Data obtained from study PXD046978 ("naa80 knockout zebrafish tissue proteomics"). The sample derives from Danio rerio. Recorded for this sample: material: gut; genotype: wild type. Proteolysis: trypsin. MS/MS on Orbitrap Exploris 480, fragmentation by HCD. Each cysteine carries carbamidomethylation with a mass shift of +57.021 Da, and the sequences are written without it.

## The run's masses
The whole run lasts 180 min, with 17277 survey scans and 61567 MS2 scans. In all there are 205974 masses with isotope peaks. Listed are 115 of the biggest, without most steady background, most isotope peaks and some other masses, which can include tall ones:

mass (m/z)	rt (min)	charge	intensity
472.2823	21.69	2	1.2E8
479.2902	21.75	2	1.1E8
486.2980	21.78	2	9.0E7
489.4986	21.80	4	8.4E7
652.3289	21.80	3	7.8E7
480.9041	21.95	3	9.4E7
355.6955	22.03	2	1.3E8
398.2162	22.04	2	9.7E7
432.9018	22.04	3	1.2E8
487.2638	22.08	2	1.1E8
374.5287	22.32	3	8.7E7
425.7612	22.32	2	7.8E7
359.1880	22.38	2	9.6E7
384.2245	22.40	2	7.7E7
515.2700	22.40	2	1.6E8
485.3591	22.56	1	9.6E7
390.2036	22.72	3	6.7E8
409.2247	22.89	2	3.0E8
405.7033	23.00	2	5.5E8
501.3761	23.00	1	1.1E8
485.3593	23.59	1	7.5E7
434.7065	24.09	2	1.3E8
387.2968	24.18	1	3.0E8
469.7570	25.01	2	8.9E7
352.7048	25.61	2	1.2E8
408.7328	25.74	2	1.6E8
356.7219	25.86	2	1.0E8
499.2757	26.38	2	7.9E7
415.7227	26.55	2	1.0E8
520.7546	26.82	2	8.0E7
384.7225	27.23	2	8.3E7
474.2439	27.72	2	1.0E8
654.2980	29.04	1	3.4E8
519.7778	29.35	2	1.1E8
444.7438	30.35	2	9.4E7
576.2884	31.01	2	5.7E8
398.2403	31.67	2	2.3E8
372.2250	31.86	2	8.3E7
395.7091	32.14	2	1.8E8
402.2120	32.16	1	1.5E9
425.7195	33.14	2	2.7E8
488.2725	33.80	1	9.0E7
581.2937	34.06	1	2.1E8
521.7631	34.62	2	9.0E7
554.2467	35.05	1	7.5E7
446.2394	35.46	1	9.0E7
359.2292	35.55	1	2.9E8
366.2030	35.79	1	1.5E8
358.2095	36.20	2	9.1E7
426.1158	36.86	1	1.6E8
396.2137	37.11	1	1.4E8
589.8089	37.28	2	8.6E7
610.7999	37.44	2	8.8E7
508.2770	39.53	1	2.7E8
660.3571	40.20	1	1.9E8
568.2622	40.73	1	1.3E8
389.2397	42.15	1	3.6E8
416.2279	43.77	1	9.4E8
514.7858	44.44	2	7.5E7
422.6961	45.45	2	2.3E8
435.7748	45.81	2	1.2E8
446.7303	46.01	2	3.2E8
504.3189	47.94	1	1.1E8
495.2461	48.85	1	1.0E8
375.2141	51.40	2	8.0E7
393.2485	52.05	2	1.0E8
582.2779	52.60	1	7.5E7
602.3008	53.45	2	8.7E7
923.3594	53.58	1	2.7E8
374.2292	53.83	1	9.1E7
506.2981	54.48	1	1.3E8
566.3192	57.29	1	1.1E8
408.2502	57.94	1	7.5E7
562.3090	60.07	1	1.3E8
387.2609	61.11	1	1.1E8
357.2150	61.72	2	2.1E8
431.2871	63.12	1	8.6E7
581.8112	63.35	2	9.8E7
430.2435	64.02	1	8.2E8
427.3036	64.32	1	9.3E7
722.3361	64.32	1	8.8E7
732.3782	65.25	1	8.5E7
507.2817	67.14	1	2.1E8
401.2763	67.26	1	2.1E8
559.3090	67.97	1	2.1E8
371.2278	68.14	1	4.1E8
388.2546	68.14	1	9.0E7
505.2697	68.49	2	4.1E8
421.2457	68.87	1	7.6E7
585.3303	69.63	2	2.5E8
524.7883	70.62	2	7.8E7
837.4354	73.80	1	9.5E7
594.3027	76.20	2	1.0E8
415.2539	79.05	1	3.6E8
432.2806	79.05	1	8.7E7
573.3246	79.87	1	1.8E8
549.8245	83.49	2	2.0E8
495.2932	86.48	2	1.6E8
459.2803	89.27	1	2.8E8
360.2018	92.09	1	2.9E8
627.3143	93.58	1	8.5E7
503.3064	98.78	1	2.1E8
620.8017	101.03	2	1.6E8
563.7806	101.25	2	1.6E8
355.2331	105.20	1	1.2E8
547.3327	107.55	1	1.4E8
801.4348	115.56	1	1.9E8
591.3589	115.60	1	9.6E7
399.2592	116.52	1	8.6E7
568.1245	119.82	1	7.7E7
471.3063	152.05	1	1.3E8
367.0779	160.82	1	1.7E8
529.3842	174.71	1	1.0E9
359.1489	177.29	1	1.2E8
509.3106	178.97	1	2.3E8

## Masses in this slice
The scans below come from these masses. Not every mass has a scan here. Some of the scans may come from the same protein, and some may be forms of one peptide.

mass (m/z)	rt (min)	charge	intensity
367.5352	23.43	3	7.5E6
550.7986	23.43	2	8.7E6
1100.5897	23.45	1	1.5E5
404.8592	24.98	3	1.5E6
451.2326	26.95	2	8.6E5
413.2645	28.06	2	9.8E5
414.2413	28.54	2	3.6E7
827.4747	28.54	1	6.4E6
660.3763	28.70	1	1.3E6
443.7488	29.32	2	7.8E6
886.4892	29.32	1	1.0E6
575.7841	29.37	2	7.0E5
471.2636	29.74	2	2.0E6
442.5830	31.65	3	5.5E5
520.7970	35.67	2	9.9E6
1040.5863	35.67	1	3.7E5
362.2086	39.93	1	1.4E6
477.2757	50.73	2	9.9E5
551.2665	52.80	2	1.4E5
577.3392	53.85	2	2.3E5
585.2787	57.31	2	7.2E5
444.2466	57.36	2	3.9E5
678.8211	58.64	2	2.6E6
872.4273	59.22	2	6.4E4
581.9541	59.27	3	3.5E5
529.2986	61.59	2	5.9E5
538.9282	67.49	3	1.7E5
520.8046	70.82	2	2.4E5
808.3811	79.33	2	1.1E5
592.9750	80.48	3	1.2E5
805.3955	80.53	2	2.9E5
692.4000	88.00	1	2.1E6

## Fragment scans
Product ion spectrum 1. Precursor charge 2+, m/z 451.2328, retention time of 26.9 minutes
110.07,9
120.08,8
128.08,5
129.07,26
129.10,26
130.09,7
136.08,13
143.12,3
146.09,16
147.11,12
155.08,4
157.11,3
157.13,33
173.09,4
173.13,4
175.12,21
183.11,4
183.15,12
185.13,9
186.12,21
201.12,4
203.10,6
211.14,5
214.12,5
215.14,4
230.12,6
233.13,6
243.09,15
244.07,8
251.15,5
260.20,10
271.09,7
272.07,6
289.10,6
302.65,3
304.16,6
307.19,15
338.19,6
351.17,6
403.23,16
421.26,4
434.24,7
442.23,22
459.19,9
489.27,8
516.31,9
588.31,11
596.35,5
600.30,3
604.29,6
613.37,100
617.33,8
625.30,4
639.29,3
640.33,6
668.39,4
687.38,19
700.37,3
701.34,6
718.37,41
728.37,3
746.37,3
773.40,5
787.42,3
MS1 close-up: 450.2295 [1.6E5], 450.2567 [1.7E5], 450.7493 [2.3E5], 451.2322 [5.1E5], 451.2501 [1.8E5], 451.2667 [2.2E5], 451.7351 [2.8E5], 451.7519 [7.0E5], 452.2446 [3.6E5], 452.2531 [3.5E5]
Assignment: QCPIVER
Posterior probability: 99%
Peak assignments:
y5: 613.37
prec-H2O 2+: 442.23
y1: 175.12
y3: 403.23
y5 2+: 307.19
y4: 516.31
b2-H2O: 271.09
y2: 304.16
b2: 289.10
b2-NH3: 272.07
y6: 773.40
y5-NH3: 596.35
y1-H2O: 157.11

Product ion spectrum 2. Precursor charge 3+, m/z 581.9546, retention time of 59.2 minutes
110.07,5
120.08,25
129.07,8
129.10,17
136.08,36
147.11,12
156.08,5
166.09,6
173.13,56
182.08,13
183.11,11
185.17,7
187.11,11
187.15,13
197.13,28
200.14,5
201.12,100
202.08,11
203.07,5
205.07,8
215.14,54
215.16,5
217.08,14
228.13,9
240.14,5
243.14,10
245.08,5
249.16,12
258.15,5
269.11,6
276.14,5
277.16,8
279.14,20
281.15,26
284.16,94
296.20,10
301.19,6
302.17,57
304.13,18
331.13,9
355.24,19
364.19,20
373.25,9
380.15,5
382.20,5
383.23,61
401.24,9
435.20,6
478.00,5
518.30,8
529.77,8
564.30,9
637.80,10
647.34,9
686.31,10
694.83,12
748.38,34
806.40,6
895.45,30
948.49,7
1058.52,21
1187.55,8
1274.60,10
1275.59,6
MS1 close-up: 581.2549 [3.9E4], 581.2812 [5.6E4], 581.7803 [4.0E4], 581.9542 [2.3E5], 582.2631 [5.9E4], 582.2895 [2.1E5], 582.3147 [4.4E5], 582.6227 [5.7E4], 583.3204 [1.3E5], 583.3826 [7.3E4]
Assignment: EIINSEYFTEDQKK
Posterior probability: 99%
Peak assignments:
a2: 215.14
immonium Y: 136.08
y6: 748.38
y7: 895.45
immonium F: 120.08
y8: 1058.52
y1-H2O: 129.10
y11 2+: 694.83
y1: 147.11
y11-NH3 2+: 686.31
y10: 1274.60
y10 2+: 637.80
b2: 243.14
y5: 647.34
internal NSE: 331.13
y4: 518.30
y8 2+: 529.77
y9: 1187.55
internal SEY: 380.15

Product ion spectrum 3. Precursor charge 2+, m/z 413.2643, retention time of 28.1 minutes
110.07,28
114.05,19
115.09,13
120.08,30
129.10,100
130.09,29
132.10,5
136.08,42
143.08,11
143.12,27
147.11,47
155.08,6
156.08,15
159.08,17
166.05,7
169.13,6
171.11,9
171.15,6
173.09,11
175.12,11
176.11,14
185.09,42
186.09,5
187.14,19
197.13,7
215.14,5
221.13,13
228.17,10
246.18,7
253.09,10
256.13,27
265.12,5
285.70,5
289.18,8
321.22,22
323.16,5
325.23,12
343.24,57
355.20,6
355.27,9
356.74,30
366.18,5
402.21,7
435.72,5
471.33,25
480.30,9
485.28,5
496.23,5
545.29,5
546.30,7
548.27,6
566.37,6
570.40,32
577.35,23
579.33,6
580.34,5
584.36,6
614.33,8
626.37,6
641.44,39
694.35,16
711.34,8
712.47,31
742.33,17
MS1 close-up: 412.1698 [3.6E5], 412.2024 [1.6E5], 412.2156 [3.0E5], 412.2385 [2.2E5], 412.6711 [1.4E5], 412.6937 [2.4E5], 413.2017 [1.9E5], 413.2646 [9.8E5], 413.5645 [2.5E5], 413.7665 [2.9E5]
Assignment: (ac)-AAAVKPVK
Posterior probability: 99%
Peak assignments:
y1-H2O: 129.10
y3: 343.24
y1: 147.11
b2: 185.09
y6: 641.44
y5: 570.40
y7: 712.47
y7 2+: 356.74
y1-NH3: 130.09
internal AV-CO: 143.12
b3: 256.13
y4: 471.33
y6 2+: 321.22
b1: 114.05
internal AA-CO: 115.09
y3-H2O: 325.23
internal AA: 143.08
y2-H2O: 228.17
internal AV: 171.11
y2: 246.18
internal PV: 197.13
b4: 355.20
internal PV-CO: 169.13
y5 2+: 285.70
b6: 580.34

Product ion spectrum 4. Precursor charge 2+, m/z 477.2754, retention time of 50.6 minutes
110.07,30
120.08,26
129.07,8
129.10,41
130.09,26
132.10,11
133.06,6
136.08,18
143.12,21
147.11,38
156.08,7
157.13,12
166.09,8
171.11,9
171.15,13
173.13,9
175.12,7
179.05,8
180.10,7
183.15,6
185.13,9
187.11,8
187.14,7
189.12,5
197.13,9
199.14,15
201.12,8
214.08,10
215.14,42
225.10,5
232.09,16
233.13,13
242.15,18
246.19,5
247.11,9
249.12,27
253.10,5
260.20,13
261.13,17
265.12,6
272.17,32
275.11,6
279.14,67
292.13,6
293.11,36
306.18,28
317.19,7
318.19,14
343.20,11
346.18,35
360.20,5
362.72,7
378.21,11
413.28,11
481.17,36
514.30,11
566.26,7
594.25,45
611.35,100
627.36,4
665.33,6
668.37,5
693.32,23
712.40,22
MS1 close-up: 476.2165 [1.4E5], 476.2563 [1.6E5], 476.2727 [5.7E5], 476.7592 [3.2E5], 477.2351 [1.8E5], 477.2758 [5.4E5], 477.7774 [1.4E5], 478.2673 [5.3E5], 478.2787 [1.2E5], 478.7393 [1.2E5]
Assignment: GALTPLEPR
Posterior probability: 99%
Peak assignments:
y5: 611.35
y2: 272.17
y5 2+: 306.18
y6: 712.40
b3: 242.15
y4: 514.30
b4: 343.20
b2: 129.07
y1: 175.12

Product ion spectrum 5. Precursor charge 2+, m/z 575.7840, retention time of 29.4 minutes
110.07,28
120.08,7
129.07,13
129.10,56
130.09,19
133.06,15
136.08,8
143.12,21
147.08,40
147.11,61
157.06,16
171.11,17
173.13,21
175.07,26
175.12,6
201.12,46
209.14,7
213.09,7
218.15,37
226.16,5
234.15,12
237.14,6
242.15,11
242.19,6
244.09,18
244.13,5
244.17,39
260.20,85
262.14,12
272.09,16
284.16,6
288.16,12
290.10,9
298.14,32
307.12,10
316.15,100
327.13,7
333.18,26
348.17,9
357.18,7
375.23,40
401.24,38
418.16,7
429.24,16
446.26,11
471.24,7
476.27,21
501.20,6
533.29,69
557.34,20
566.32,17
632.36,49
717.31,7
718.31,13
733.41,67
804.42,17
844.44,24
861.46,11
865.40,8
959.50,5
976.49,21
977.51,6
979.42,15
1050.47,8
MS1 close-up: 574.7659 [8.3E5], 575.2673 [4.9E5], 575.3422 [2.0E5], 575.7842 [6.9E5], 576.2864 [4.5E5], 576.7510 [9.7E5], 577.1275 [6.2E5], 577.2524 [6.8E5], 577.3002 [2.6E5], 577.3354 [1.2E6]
Assignment: SSDQTVSIDAK
Posterior probability: 99%
Peak assignments:
y3-NH3: 316.15
y5: 533.29
y7: 733.41
y1: 147.11
y1-H2O: 129.10
y6: 632.36
y2-NH3: 201.12
a2: 147.08
internal TVSI: 401.24
y2: 218.15
y3: 333.18
b2: 175.07
y8-NH3: 844.44
y9: 976.49
y1-NH3: 130.09
internal DQ: 244.09
y4-NH3: 429.24
b3-H2O: 272.09
b2-H2O: 157.06
internal TVS: 288.16
y8: 861.46
y4: 446.26
b3: 290.10
b4: 418.16

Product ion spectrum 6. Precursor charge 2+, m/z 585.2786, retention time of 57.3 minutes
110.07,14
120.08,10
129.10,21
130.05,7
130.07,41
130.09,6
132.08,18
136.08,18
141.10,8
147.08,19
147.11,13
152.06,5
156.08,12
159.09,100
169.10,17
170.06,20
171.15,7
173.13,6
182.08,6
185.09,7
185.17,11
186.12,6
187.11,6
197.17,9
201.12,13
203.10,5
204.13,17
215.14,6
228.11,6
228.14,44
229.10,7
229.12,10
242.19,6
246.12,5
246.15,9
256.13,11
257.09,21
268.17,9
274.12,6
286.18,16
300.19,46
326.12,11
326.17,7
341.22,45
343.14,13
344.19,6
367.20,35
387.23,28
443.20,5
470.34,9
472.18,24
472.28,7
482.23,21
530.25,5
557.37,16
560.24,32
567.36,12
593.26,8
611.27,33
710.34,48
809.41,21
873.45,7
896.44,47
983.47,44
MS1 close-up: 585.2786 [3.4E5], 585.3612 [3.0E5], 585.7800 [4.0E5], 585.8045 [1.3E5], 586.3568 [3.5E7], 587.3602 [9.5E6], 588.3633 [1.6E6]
Assignment: WSSVVEDYGK
Posterior probability: 99%
Peak assignments:
immonium W: 159.09
y6: 710.34
y8: 896.44
y9: 983.47
y3: 367.20
y5: 611.27
y7: 809.41
y4: 482.23
y1-H2O: 129.10
immonium Y: 136.08
y2: 204.13
internal SVV: 286.18
b3-H2O: 343.14
y1: 147.11
internal SVV-H2O: 268.17
y5-H2O: 593.26
y1-NH3: 130.09
y2-H2O: 186.12
b2: 274.12
y2-NH3: 187.11
a2: 246.12

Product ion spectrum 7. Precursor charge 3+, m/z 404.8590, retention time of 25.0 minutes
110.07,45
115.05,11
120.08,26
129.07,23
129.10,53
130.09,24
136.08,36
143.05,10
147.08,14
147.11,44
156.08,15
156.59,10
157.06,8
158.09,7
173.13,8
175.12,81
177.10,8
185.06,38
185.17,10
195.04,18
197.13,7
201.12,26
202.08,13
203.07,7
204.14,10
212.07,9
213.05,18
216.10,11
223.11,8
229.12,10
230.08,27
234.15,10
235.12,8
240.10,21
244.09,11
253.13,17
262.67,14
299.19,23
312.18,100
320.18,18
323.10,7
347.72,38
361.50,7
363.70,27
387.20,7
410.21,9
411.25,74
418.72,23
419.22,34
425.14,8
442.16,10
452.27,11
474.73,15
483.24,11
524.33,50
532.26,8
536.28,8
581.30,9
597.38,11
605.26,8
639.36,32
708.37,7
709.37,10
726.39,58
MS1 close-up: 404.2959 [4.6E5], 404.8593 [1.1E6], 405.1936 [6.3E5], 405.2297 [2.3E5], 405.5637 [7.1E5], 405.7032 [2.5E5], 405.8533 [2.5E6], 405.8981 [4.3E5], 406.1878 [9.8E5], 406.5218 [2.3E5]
Assignment: DNEQSDLVHR
Posterior probability: 99%
Peak assignments:
y2: 312.18
y1: 175.12
y3: 411.25
y6: 726.39
y4: 524.33
immonium H: 110.07
internal SD-H2O: 185.06
y7-NH3 2+: 419.22
y5: 639.36
y6 2+: 363.70
b2: 230.08
internal DL-CO: 201.12
y7-H2O 2+: 418.72
y5 2+: 320.18
b2-NH3: 213.05
y4 2+: 262.67
a2: 202.08
internal QS: 216.10
y8-H2O 2+: 483.24
internal NE: 244.09
y2 2+: 156.59
internal DL: 229.12
y6-NH3: 709.37
b2-H2O: 212.07
y1-NH3: 158.09
internal SD: 203.07

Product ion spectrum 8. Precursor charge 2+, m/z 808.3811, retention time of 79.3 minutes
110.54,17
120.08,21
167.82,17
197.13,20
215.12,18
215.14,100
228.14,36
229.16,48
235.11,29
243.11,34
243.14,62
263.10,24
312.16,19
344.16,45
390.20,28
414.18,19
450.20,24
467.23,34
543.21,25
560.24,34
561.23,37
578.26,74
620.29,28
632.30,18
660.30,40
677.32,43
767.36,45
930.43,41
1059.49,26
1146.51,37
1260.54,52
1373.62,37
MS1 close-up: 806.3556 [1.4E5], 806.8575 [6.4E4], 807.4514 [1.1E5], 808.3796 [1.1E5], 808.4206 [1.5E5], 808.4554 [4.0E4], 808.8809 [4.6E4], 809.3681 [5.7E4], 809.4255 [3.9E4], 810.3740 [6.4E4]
Relative to scan 2, this peptide measures about 128.09 Da lighter. Recurring here: that scan's b2. Moved by the same mass: scan 2's y4 to 390.20 (y3 here), y6 to 620.29 (y5 here), y7 to 767.36 (y6 here), y8 to 930.43 (y7 here), y10 to 1146.51 (y9 here).
Assignment: EIINSEYFTEDQK
Posterior probability: 99%
Peak assignments:
a2: 215.14
b2: 243.14
y10: 1260.54
y6: 767.36
y7: 930.43
y11: 1373.62
y9: 1146.51
y3: 390.20
y5: 620.29
immonium F: 120.08

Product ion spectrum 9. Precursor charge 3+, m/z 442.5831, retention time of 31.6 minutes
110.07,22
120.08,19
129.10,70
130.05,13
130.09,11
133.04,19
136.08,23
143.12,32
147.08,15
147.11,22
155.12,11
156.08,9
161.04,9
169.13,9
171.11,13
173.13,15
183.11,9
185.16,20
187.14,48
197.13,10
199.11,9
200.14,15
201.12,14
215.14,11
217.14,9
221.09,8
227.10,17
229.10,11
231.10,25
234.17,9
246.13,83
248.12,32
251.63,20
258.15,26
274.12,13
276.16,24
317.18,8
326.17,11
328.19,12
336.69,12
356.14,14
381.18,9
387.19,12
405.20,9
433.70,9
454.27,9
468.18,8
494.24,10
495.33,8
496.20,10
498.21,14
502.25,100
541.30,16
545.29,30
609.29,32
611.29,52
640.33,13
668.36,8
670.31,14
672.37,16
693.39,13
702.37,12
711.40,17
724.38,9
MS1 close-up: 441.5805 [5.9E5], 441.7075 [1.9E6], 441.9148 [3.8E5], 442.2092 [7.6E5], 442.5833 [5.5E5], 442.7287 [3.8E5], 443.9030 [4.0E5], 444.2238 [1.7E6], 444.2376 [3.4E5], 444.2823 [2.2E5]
Assignment: AVKPVESLPEEK
Posterior probability: 99%
Peak assignments:
y4: 502.25
y1-H2O: 129.10
a2: 143.12
y2-H2O: 258.15
y2: 276.16
y1: 147.11
y4 2+: 251.63
b7: 711.40
internal PEE: 356.14
b2: 171.11
b7-H2O: 693.39
y6: 702.37
y3-H2O: 387.19
y1-NH3: 130.09
internal PVE: 326.17
y3: 405.20
internal KPVE: 454.27
b5: 495.33

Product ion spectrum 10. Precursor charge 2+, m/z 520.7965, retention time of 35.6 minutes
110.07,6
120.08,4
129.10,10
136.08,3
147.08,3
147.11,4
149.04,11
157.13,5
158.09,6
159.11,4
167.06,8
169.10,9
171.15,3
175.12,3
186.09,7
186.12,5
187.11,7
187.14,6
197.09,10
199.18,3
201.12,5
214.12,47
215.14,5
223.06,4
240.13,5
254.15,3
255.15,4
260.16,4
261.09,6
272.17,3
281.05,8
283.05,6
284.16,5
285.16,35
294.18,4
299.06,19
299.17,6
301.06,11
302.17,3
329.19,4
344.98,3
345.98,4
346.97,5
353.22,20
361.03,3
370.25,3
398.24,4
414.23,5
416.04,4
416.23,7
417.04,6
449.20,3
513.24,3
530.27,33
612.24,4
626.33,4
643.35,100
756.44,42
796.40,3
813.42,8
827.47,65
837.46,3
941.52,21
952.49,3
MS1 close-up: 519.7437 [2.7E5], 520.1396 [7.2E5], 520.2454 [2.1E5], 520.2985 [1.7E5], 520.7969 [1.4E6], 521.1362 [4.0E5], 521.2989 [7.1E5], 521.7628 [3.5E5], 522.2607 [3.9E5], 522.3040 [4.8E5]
Assignment: VNAIINSGPR
Posterior probability: 99%
Peak assignments:
y6: 643.35
y8: 827.47
b2: 214.12
y7: 756.44
b3: 285.16
y5: 530.27
y9: 941.52
b2-NH3: 197.09
y4: 416.23
internal NA: 186.09
internal NAI: 299.17
y1-NH3: 158.09
a2: 186.12
y6-NH3: 626.33
y3: 329.19
y2-NH3: 255.15
b4: 398.24
y5-NH3: 513.24
a4: 370.25
y1: 175.12
y2: 272.17

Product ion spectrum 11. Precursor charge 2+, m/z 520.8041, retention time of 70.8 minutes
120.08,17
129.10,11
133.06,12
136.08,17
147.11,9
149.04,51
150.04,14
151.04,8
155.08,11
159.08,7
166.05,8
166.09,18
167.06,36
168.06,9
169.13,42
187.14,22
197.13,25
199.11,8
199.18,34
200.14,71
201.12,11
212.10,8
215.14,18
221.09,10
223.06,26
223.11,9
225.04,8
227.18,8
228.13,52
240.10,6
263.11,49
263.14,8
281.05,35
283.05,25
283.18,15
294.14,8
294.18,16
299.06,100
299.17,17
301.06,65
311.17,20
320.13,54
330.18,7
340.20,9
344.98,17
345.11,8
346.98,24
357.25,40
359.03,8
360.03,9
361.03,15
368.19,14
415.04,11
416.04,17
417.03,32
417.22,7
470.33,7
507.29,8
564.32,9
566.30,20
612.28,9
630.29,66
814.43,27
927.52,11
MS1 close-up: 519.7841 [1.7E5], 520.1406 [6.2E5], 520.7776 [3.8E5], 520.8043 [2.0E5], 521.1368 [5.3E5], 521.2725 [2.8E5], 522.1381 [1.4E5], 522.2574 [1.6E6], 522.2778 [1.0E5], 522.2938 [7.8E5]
Assignment: ILNDDIPLK
Posterior probability: 90%
Peak assignments:
y3: 357.25
a2: 199.18
y7: 814.43
y1-H2O: 129.10
y8: 927.52
y1: 147.11
b2: 227.18
y4: 470.33

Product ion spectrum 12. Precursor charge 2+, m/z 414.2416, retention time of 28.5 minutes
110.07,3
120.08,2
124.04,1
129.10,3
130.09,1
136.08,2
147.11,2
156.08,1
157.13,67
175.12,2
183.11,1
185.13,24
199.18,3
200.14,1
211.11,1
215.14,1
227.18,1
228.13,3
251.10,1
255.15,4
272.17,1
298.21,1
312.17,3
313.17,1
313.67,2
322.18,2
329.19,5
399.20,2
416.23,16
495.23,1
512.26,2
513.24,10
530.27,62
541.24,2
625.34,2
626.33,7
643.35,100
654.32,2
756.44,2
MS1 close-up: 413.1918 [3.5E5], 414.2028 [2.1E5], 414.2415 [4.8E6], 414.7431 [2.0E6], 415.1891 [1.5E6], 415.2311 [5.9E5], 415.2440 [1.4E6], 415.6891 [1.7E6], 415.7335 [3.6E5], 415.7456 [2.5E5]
Against scan 10, the neutral mass is about 213.11 Da lighter. The peaks in common include that scan's y1, y2, y3, y4, y5, y6 and y7. Shifted by that mass: scan 10's b4 to 185.13 (b2 here).
Assignment: AIINSGPR
Posterior probability: 99%
Peak assignments:
y6: 643.35
a2: 157.13
y5: 530.27
b2: 185.13
y4: 416.23
y5-NH3: 513.24
y6-NH3: 626.33
y3: 329.19
y2-NH3: 255.15
internal II-CO: 199.18
y3-NH3: 312.17
internal IN: 228.13
y7: 756.44
y6-NH3 2+: 313.67
y4-NH3: 399.20
y5-H2O: 512.26
y6-H2O: 625.34
y6 2+: 322.18
y1: 175.12
y2: 272.17
b3: 298.21
y6-H2O 2+: 313.17
internal IN-CO: 200.14
internal II: 227.18

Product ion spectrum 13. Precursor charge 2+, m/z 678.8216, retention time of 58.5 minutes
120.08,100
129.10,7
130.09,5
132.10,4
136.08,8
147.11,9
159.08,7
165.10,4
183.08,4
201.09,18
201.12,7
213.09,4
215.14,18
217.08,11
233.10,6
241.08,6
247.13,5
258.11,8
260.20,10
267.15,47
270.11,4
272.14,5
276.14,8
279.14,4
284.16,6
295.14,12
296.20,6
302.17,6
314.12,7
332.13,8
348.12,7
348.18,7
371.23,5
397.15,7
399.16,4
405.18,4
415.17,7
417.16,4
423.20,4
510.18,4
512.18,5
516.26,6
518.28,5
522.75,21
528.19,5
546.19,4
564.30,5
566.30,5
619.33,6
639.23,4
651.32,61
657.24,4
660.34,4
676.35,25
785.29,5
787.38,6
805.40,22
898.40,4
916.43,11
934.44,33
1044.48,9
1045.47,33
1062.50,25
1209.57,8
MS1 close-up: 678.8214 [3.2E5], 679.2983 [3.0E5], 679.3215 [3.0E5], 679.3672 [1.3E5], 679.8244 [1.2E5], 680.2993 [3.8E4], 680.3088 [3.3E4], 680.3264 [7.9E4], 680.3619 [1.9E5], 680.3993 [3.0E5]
Assignment: FFQEEGTEELK
Posterior probability: 99%
Peak assignments:
immonium F: 120.08
a2: 267.15
y8: 934.44
y9-NH3: 1045.47
y6: 676.35
y9: 1062.50
y7: 805.40
y9-H2O 2+: 522.75
b2: 295.14
y8-H2O: 916.43
y2: 260.20
y9-H2O: 1044.48
y1: 147.11
y10: 1209.57
internal QE: 258.11
internal FQ: 276.14
internal GT: 159.08
y1-H2O: 129.10
y7-H2O: 787.38
y5: 619.33
y4: 518.28
y1-NH3: 130.09
y3-H2O: 371.23
internal EEGT: 417.16
b3: 423.20
internal FQE: 405.18

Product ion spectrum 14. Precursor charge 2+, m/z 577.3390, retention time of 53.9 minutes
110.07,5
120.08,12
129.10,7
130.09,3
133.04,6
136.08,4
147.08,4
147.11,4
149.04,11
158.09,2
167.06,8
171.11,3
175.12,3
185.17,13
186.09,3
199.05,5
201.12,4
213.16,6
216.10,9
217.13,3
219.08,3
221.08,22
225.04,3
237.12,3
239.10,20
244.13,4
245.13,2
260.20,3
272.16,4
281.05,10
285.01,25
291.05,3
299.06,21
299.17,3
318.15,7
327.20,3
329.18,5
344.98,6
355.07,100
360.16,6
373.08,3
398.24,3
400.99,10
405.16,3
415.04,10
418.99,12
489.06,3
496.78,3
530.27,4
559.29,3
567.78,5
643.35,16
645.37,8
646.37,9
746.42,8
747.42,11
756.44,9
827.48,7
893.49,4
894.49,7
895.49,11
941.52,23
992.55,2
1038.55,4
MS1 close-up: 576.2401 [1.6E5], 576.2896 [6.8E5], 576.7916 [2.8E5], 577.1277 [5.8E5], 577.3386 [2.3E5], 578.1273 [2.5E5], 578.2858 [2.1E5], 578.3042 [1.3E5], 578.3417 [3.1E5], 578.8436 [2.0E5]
Against scan 10, the neutral mass is about 113.09 Da heavier. Shared peaks include scan 10's y1, y5, y6, y7, y8 and y9. Shifted by that mass: scan 10's b2 to 327.20 (b3 here), b3 to 398.24 (b4 here).
Assignment: LVNAIINSGPR
Posterior probability: 99%
Peak assignments:
y9: 941.52
y6: 643.35
a2: 185.17
y7: 756.44
y8: 827.48
b2: 213.16
y5: 530.27
b4: 398.24
b3: 327.20
y1: 175.12
y1-NH3: 158.09

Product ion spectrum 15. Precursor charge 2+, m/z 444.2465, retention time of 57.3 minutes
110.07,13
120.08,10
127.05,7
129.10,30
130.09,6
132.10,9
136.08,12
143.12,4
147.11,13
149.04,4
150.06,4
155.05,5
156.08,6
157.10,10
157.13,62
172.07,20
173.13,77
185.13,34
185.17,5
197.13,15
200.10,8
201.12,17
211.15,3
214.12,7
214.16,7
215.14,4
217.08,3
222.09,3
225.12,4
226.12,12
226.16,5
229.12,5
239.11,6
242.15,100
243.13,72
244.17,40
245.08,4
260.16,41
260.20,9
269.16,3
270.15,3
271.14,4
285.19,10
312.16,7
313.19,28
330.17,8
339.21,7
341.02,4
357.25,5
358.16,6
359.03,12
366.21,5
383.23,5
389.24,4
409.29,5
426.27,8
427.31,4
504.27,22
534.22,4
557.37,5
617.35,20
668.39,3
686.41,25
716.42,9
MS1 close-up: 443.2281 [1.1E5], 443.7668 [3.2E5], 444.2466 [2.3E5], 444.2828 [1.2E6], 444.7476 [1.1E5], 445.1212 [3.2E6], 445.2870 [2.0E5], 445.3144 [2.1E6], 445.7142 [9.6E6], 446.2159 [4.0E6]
Assignment: GNVLDEIK
Posterior probability: 90%
Peak assignments:
y1-H2O: 129.10
y4: 504.27
b2: 172.07
y5: 617.35
y1: 147.11
y2: 260.20
y6: 716.42
y1-NH3: 130.09
b4-H2O: 366.21
b2-NH3: 155.05
b3: 271.14
y3: 389.24

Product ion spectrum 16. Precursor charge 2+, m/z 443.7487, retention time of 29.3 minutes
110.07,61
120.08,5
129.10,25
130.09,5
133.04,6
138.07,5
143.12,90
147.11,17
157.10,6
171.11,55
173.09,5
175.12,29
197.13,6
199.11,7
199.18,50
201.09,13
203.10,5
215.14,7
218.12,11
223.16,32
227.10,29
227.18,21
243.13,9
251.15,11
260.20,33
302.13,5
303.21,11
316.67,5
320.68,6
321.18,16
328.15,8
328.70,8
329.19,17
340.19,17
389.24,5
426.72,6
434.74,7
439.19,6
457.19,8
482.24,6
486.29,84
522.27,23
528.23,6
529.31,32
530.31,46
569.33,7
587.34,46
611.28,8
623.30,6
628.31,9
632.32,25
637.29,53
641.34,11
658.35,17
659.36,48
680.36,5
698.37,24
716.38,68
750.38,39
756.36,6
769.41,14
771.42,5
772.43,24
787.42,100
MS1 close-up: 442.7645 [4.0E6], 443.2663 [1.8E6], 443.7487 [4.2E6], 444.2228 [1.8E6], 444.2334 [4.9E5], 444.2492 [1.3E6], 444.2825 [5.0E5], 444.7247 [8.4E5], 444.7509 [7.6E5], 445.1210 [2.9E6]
Assignment: VAETPEIK
Posterior probability: 99%
Peak assignments:
y7: 787.42
a2: 143.12
y4: 486.29
y6: 716.38
b2: 171.11
y5: 587.34
y2: 260.20
internal PE: 227.10
y1-H2O: 129.10
y6-H2O: 698.37
internal PEI: 340.19
y1: 147.11
y7-H2O: 769.41
internal AE: 201.09
internal EI: 243.13
internal ETP: 328.15
internal ETPE: 457.19
y5-H2O: 569.33
prec-H2O 2+: 434.74
internal EI-CO: 215.14
internal TP: 199.11
y1-NH3: 130.09
internal AE-CO: 173.09
internal AET: 302.13
y3: 389.24

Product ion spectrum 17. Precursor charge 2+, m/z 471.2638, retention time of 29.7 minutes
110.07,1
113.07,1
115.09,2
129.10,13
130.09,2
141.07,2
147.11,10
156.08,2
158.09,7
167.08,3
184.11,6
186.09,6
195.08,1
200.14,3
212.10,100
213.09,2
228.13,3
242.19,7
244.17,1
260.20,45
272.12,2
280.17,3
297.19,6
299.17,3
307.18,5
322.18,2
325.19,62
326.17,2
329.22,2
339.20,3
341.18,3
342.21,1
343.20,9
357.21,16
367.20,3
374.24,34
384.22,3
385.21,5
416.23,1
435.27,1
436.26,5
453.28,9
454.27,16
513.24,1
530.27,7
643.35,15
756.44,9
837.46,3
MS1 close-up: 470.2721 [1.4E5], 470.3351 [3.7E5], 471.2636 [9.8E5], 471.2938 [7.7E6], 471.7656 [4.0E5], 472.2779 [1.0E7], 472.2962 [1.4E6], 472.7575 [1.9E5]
Against scan 10, this peptide measures about 99.07 Da lighter. The peaks in common include that scan's y4, y5, y6 and y7. Shifted by that mass: that scan's b3 to 186.09 (b2 here), b4 to 299.17 (b3 here).
Assignment: NAIINSGPR
Posterior probability: 75%
Peak assignments:
y6: 643.35
y7: 756.44
a2: 158.09
y5: 530.27
b2: 186.09
b3: 299.17
y4: 416.23
y5-NH3: 513.24

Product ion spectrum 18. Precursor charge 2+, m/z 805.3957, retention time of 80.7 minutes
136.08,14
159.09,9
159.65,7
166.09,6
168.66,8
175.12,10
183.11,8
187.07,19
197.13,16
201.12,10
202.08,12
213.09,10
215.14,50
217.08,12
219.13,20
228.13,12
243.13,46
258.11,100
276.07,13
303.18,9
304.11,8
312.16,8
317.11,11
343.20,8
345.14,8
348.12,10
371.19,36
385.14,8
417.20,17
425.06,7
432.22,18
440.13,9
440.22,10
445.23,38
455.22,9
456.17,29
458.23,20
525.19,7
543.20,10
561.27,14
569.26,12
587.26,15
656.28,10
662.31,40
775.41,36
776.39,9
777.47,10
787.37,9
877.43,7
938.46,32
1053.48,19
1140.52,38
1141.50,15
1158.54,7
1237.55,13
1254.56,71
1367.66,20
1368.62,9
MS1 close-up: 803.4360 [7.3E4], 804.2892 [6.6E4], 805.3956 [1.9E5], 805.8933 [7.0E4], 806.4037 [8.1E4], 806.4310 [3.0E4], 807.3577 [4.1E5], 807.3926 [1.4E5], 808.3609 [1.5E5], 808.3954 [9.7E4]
Assignment: ELINSDYLTEEQR
Posterior probability: 90%
Peak assignments:
internal EQ: 258.11
y10: 1254.56
a2: 215.14
b2: 243.13
y5: 662.31
y9: 1140.52
y6: 775.41
y7: 938.46
y11: 1367.66
y8: 1053.48
y3: 432.22
immonium Y: 136.08
y4: 561.27
y10-NH3: 1237.55
internal IN: 228.13
internal NS: 202.08
y1: 175.12
y2: 303.18

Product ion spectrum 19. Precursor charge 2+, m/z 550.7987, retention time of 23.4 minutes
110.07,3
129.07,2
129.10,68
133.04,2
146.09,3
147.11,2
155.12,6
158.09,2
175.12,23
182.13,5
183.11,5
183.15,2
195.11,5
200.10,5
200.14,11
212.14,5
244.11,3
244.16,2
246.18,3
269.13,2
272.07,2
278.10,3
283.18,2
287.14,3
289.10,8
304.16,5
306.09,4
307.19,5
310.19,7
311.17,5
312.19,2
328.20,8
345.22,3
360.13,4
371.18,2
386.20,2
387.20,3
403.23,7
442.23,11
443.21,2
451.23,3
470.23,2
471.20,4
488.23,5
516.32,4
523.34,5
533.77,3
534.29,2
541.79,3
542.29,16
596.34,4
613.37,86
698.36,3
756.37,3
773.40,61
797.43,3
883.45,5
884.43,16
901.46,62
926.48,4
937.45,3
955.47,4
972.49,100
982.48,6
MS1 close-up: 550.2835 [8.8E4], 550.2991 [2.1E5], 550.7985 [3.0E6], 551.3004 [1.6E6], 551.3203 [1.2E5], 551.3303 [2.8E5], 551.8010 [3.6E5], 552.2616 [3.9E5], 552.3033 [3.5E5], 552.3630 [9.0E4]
Against scan 1, this peptide measures about 199.13 Da heavier. The peaks in common include that scan's y1, y2, y3, y4, y5, y5 2+ and y6. Shifted by that mass: that scan's b2 to 488.23 (b4 here).
Assignment: KAQCPIVER
Posterior probability: 99%
Peak assignments:
y8: 972.49
y5: 613.37
y7: 901.46
y6: 773.40
y1: 175.12
y7-NH3: 884.43
prec-NH3 2+: 542.29
y7-H2O 2+: 442.23
b2: 200.14
b3: 328.20
internal QC: 289.10
y3: 403.23
b3-H2O: 310.19
y2: 304.16
b4: 488.23
y5 2+: 307.19
b3-NH3: 311.17
b2-H2O: 182.13
y7-H2O: 883.45
b2-NH3: 183.11
internal AQ: 200.10
y5-NH3: 596.34
b4-NH3: 471.20
y4: 516.32
y8-NH3: 955.47
b8: 926.48
b6: 698.36
y6-NH3: 756.37
prec-H2O 2+: 541.79
b7: 797.43
y6 2+: 387.20
y7 2+: 451.23
y2-NH3: 287.14
internal CPI: 371.18
y1-NH3: 158.09
immonium C(cam): 133.04
y3-NH3: 386.20

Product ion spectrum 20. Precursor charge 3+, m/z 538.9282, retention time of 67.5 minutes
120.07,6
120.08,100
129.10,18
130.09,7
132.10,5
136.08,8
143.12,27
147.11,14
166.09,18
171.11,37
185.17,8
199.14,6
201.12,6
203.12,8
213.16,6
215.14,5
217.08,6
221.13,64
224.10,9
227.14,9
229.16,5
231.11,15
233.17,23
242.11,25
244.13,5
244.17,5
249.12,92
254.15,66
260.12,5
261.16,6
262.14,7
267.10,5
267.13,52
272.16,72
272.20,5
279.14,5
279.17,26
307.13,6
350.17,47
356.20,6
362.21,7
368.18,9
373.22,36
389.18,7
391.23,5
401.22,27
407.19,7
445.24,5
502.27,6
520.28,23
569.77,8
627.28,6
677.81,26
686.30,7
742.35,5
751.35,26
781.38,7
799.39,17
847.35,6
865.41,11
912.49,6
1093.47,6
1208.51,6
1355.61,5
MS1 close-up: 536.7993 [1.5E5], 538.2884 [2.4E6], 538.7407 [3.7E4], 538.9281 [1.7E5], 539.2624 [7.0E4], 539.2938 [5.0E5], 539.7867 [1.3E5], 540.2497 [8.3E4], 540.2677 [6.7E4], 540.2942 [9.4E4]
Assignment: IFTDEETRDVFDK
Posterior probability: 99%
Peak assignments:
immonium F: 120.08
y12 2+: 751.35
y11 2+: 677.81
a2: 233.17
y1-H2O: 129.10
y1: 147.11
y9 2+: 569.77
y2: 262.14
b3: 362.21
y1-NH3: 130.09
y10 2+: 627.28
b2: 261.16
y2-H2O: 244.13
y12-H2O 2+: 742.35

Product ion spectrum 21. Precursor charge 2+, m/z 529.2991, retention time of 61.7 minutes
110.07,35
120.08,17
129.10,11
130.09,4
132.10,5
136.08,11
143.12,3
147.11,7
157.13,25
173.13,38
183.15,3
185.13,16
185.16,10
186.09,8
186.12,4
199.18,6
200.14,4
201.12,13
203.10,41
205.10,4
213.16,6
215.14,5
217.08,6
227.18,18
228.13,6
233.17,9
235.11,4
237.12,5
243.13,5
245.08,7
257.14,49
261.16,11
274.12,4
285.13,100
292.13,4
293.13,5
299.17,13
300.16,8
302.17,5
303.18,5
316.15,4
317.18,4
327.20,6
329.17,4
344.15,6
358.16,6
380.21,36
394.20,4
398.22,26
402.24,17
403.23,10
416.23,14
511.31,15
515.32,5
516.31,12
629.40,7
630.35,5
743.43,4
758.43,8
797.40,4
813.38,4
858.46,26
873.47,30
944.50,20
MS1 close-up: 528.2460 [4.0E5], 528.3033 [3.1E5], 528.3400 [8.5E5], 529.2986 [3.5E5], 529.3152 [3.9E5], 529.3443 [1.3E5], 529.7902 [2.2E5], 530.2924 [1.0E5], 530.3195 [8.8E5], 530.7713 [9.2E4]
Assignment: LADELINAAK
Posterior probability: 99%
Peak assignments:
y8: 873.47
a2: 157.13
y9: 944.50
b2: 185.13
y2-NH3: 201.12
y5: 516.31
y1-H2O: 129.10
y4: 403.23
b3: 300.16
y7: 758.43
y6: 629.40
y1: 147.11
y1-NH3: 130.09
y2-H2O: 200.14

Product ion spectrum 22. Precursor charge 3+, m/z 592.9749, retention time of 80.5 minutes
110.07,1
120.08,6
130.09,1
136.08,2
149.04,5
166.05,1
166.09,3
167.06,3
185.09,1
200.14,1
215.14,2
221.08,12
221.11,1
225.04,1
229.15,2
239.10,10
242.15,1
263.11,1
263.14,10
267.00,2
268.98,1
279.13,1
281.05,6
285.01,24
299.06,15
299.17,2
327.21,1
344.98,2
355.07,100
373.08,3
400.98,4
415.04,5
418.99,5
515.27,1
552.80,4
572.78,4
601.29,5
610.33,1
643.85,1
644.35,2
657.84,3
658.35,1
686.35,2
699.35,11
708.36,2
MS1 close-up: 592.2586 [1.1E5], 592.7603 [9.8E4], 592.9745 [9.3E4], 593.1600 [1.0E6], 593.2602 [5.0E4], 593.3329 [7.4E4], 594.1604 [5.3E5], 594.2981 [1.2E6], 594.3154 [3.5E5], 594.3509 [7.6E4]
Assignment: LQRPDGAGPHDGLTVPF
Posterior probability: 99%
Peak assignments:
b14-H2O 2+: 699.35
y2: 263.14
immonium F: 120.08
b12 2+: 601.29
b11 2+: 572.78
y1: 166.09
b13 2+: 657.84
b14 2+: 708.36
b2: 242.15
b5: 610.33
immonium H: 110.07
b10 2+: 515.27

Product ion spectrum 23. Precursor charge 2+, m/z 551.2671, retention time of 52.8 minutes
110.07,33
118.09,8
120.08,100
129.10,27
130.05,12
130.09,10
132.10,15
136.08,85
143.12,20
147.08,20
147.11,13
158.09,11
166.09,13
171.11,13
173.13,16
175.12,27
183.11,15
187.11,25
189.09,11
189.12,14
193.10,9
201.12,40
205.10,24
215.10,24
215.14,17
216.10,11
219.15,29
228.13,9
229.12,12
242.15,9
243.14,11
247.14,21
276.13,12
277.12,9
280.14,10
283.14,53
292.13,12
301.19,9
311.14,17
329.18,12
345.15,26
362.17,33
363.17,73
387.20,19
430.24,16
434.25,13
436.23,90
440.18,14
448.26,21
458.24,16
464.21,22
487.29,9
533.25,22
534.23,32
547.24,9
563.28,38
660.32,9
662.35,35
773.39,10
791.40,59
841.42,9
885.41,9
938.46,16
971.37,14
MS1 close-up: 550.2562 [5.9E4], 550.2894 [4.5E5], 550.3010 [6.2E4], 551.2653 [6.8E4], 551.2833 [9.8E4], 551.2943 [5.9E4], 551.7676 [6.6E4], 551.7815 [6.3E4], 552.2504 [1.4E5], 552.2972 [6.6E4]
Assignment: YFEVVSSDR
Posterior probability: 90%
Peak assignments:
immonium F: 120.08
immonium Y: 136.08
y7: 791.40
a2: 283.14
y5: 563.28
y6: 662.35
y1: 175.12
y4: 464.21
b2: 311.14
y8: 938.46
b3: 440.18
y1-NH3: 158.09

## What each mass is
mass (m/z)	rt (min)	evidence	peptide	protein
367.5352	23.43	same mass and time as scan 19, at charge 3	KAQCPIVER	rps5
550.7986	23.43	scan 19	KAQCPIVER	rps5
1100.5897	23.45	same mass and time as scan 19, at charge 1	KAQCPIVER	rps5
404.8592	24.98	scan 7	DNEQSDLVHR	psmd12
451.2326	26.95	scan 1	QCPIVER	rps5
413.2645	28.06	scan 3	(ac)-AAAVKPVK	snta1
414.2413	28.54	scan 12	AIINSGPR	rps5
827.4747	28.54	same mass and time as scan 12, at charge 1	AIINSGPR	rps5
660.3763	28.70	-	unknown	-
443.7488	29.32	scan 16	VAETPEIK	rps5
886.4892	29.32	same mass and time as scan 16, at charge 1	VAETPEIK	rps5
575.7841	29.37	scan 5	SSDQTVSIDAK	ap3d1
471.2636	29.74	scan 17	NAIINSGPR (uncertain)	rps5, if the peptide is right
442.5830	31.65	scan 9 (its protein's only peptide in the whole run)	AVKPVESLPEEK	esf1 (rests on one peptide)
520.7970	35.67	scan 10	VNAIINSGPR	rps5
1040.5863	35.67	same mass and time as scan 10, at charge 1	VNAIINSGPR	rps5
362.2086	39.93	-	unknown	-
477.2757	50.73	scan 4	GALTPLEPR	ap3d1
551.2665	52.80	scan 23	YFEVVSSDR	snta1
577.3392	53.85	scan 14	LVNAIINSGPR	rps5
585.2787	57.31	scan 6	WSSVVEDYGK	psmd12
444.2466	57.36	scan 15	GNVLDEIK	ap3d1
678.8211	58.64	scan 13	FFQEEGTEELK	psmd12
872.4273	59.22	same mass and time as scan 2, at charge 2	EIINSEYFTEDQKK	plecb
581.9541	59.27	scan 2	EIINSEYFTEDQKK	plecb
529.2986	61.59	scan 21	LADELINAAK	rps5
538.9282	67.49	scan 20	IFTDEETRDVFDK	plecb
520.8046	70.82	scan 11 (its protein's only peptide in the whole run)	ILNDDIPLK	rad23ab (rests on one peptide)
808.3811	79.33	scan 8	EIINSEYFTEDQK	plecb
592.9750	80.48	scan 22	LQRPDGAGPHDGLTVPF	ap3d1
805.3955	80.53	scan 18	ELINSDYLTEEQR	plecb
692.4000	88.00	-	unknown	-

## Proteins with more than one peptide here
- Scans 1, 10, 12, 14, 16, 19 and 21: 7 peptides of Small ribosomal subunit protein uS7 (rps5, Q8JHH3). These scans cover residues 11-18, 63-71, 112-122 and 173-182 of its 204 residues. Scan 17 may belong here too.
- Scans 2, 8, 18 and 20: 4 peptides of Plectin isoform X1 (plecb, A0A8M9PDC8). These scans cover residues 4283-4295, 4314-4327 and 4643-4655 of its 5908 residues.
- Scans 3 and 23: 2 peptides of Alpha-1-syntrophin (snta1, A0AC58JWS6). These scans cover residues 2-9 and 218-226 of its 479 residues.
- Scans 4, 5, 15 and 22: 4 peptides of AP-3 complex subunit delta-1 (ap3d1, A0A8M3AM99). These scans cover residues 246-254, 1085-1101, 1231-1241 and 1249-1256 of its 1262 residues.
- Scans 6, 7 and 13: 3 peptides of 26S proteasome non-ATPase regulatory subunit 12 (psmd12, Q8AW07). These scans cover residues 213-223, 280-289 and 317-326 of its 456 residues.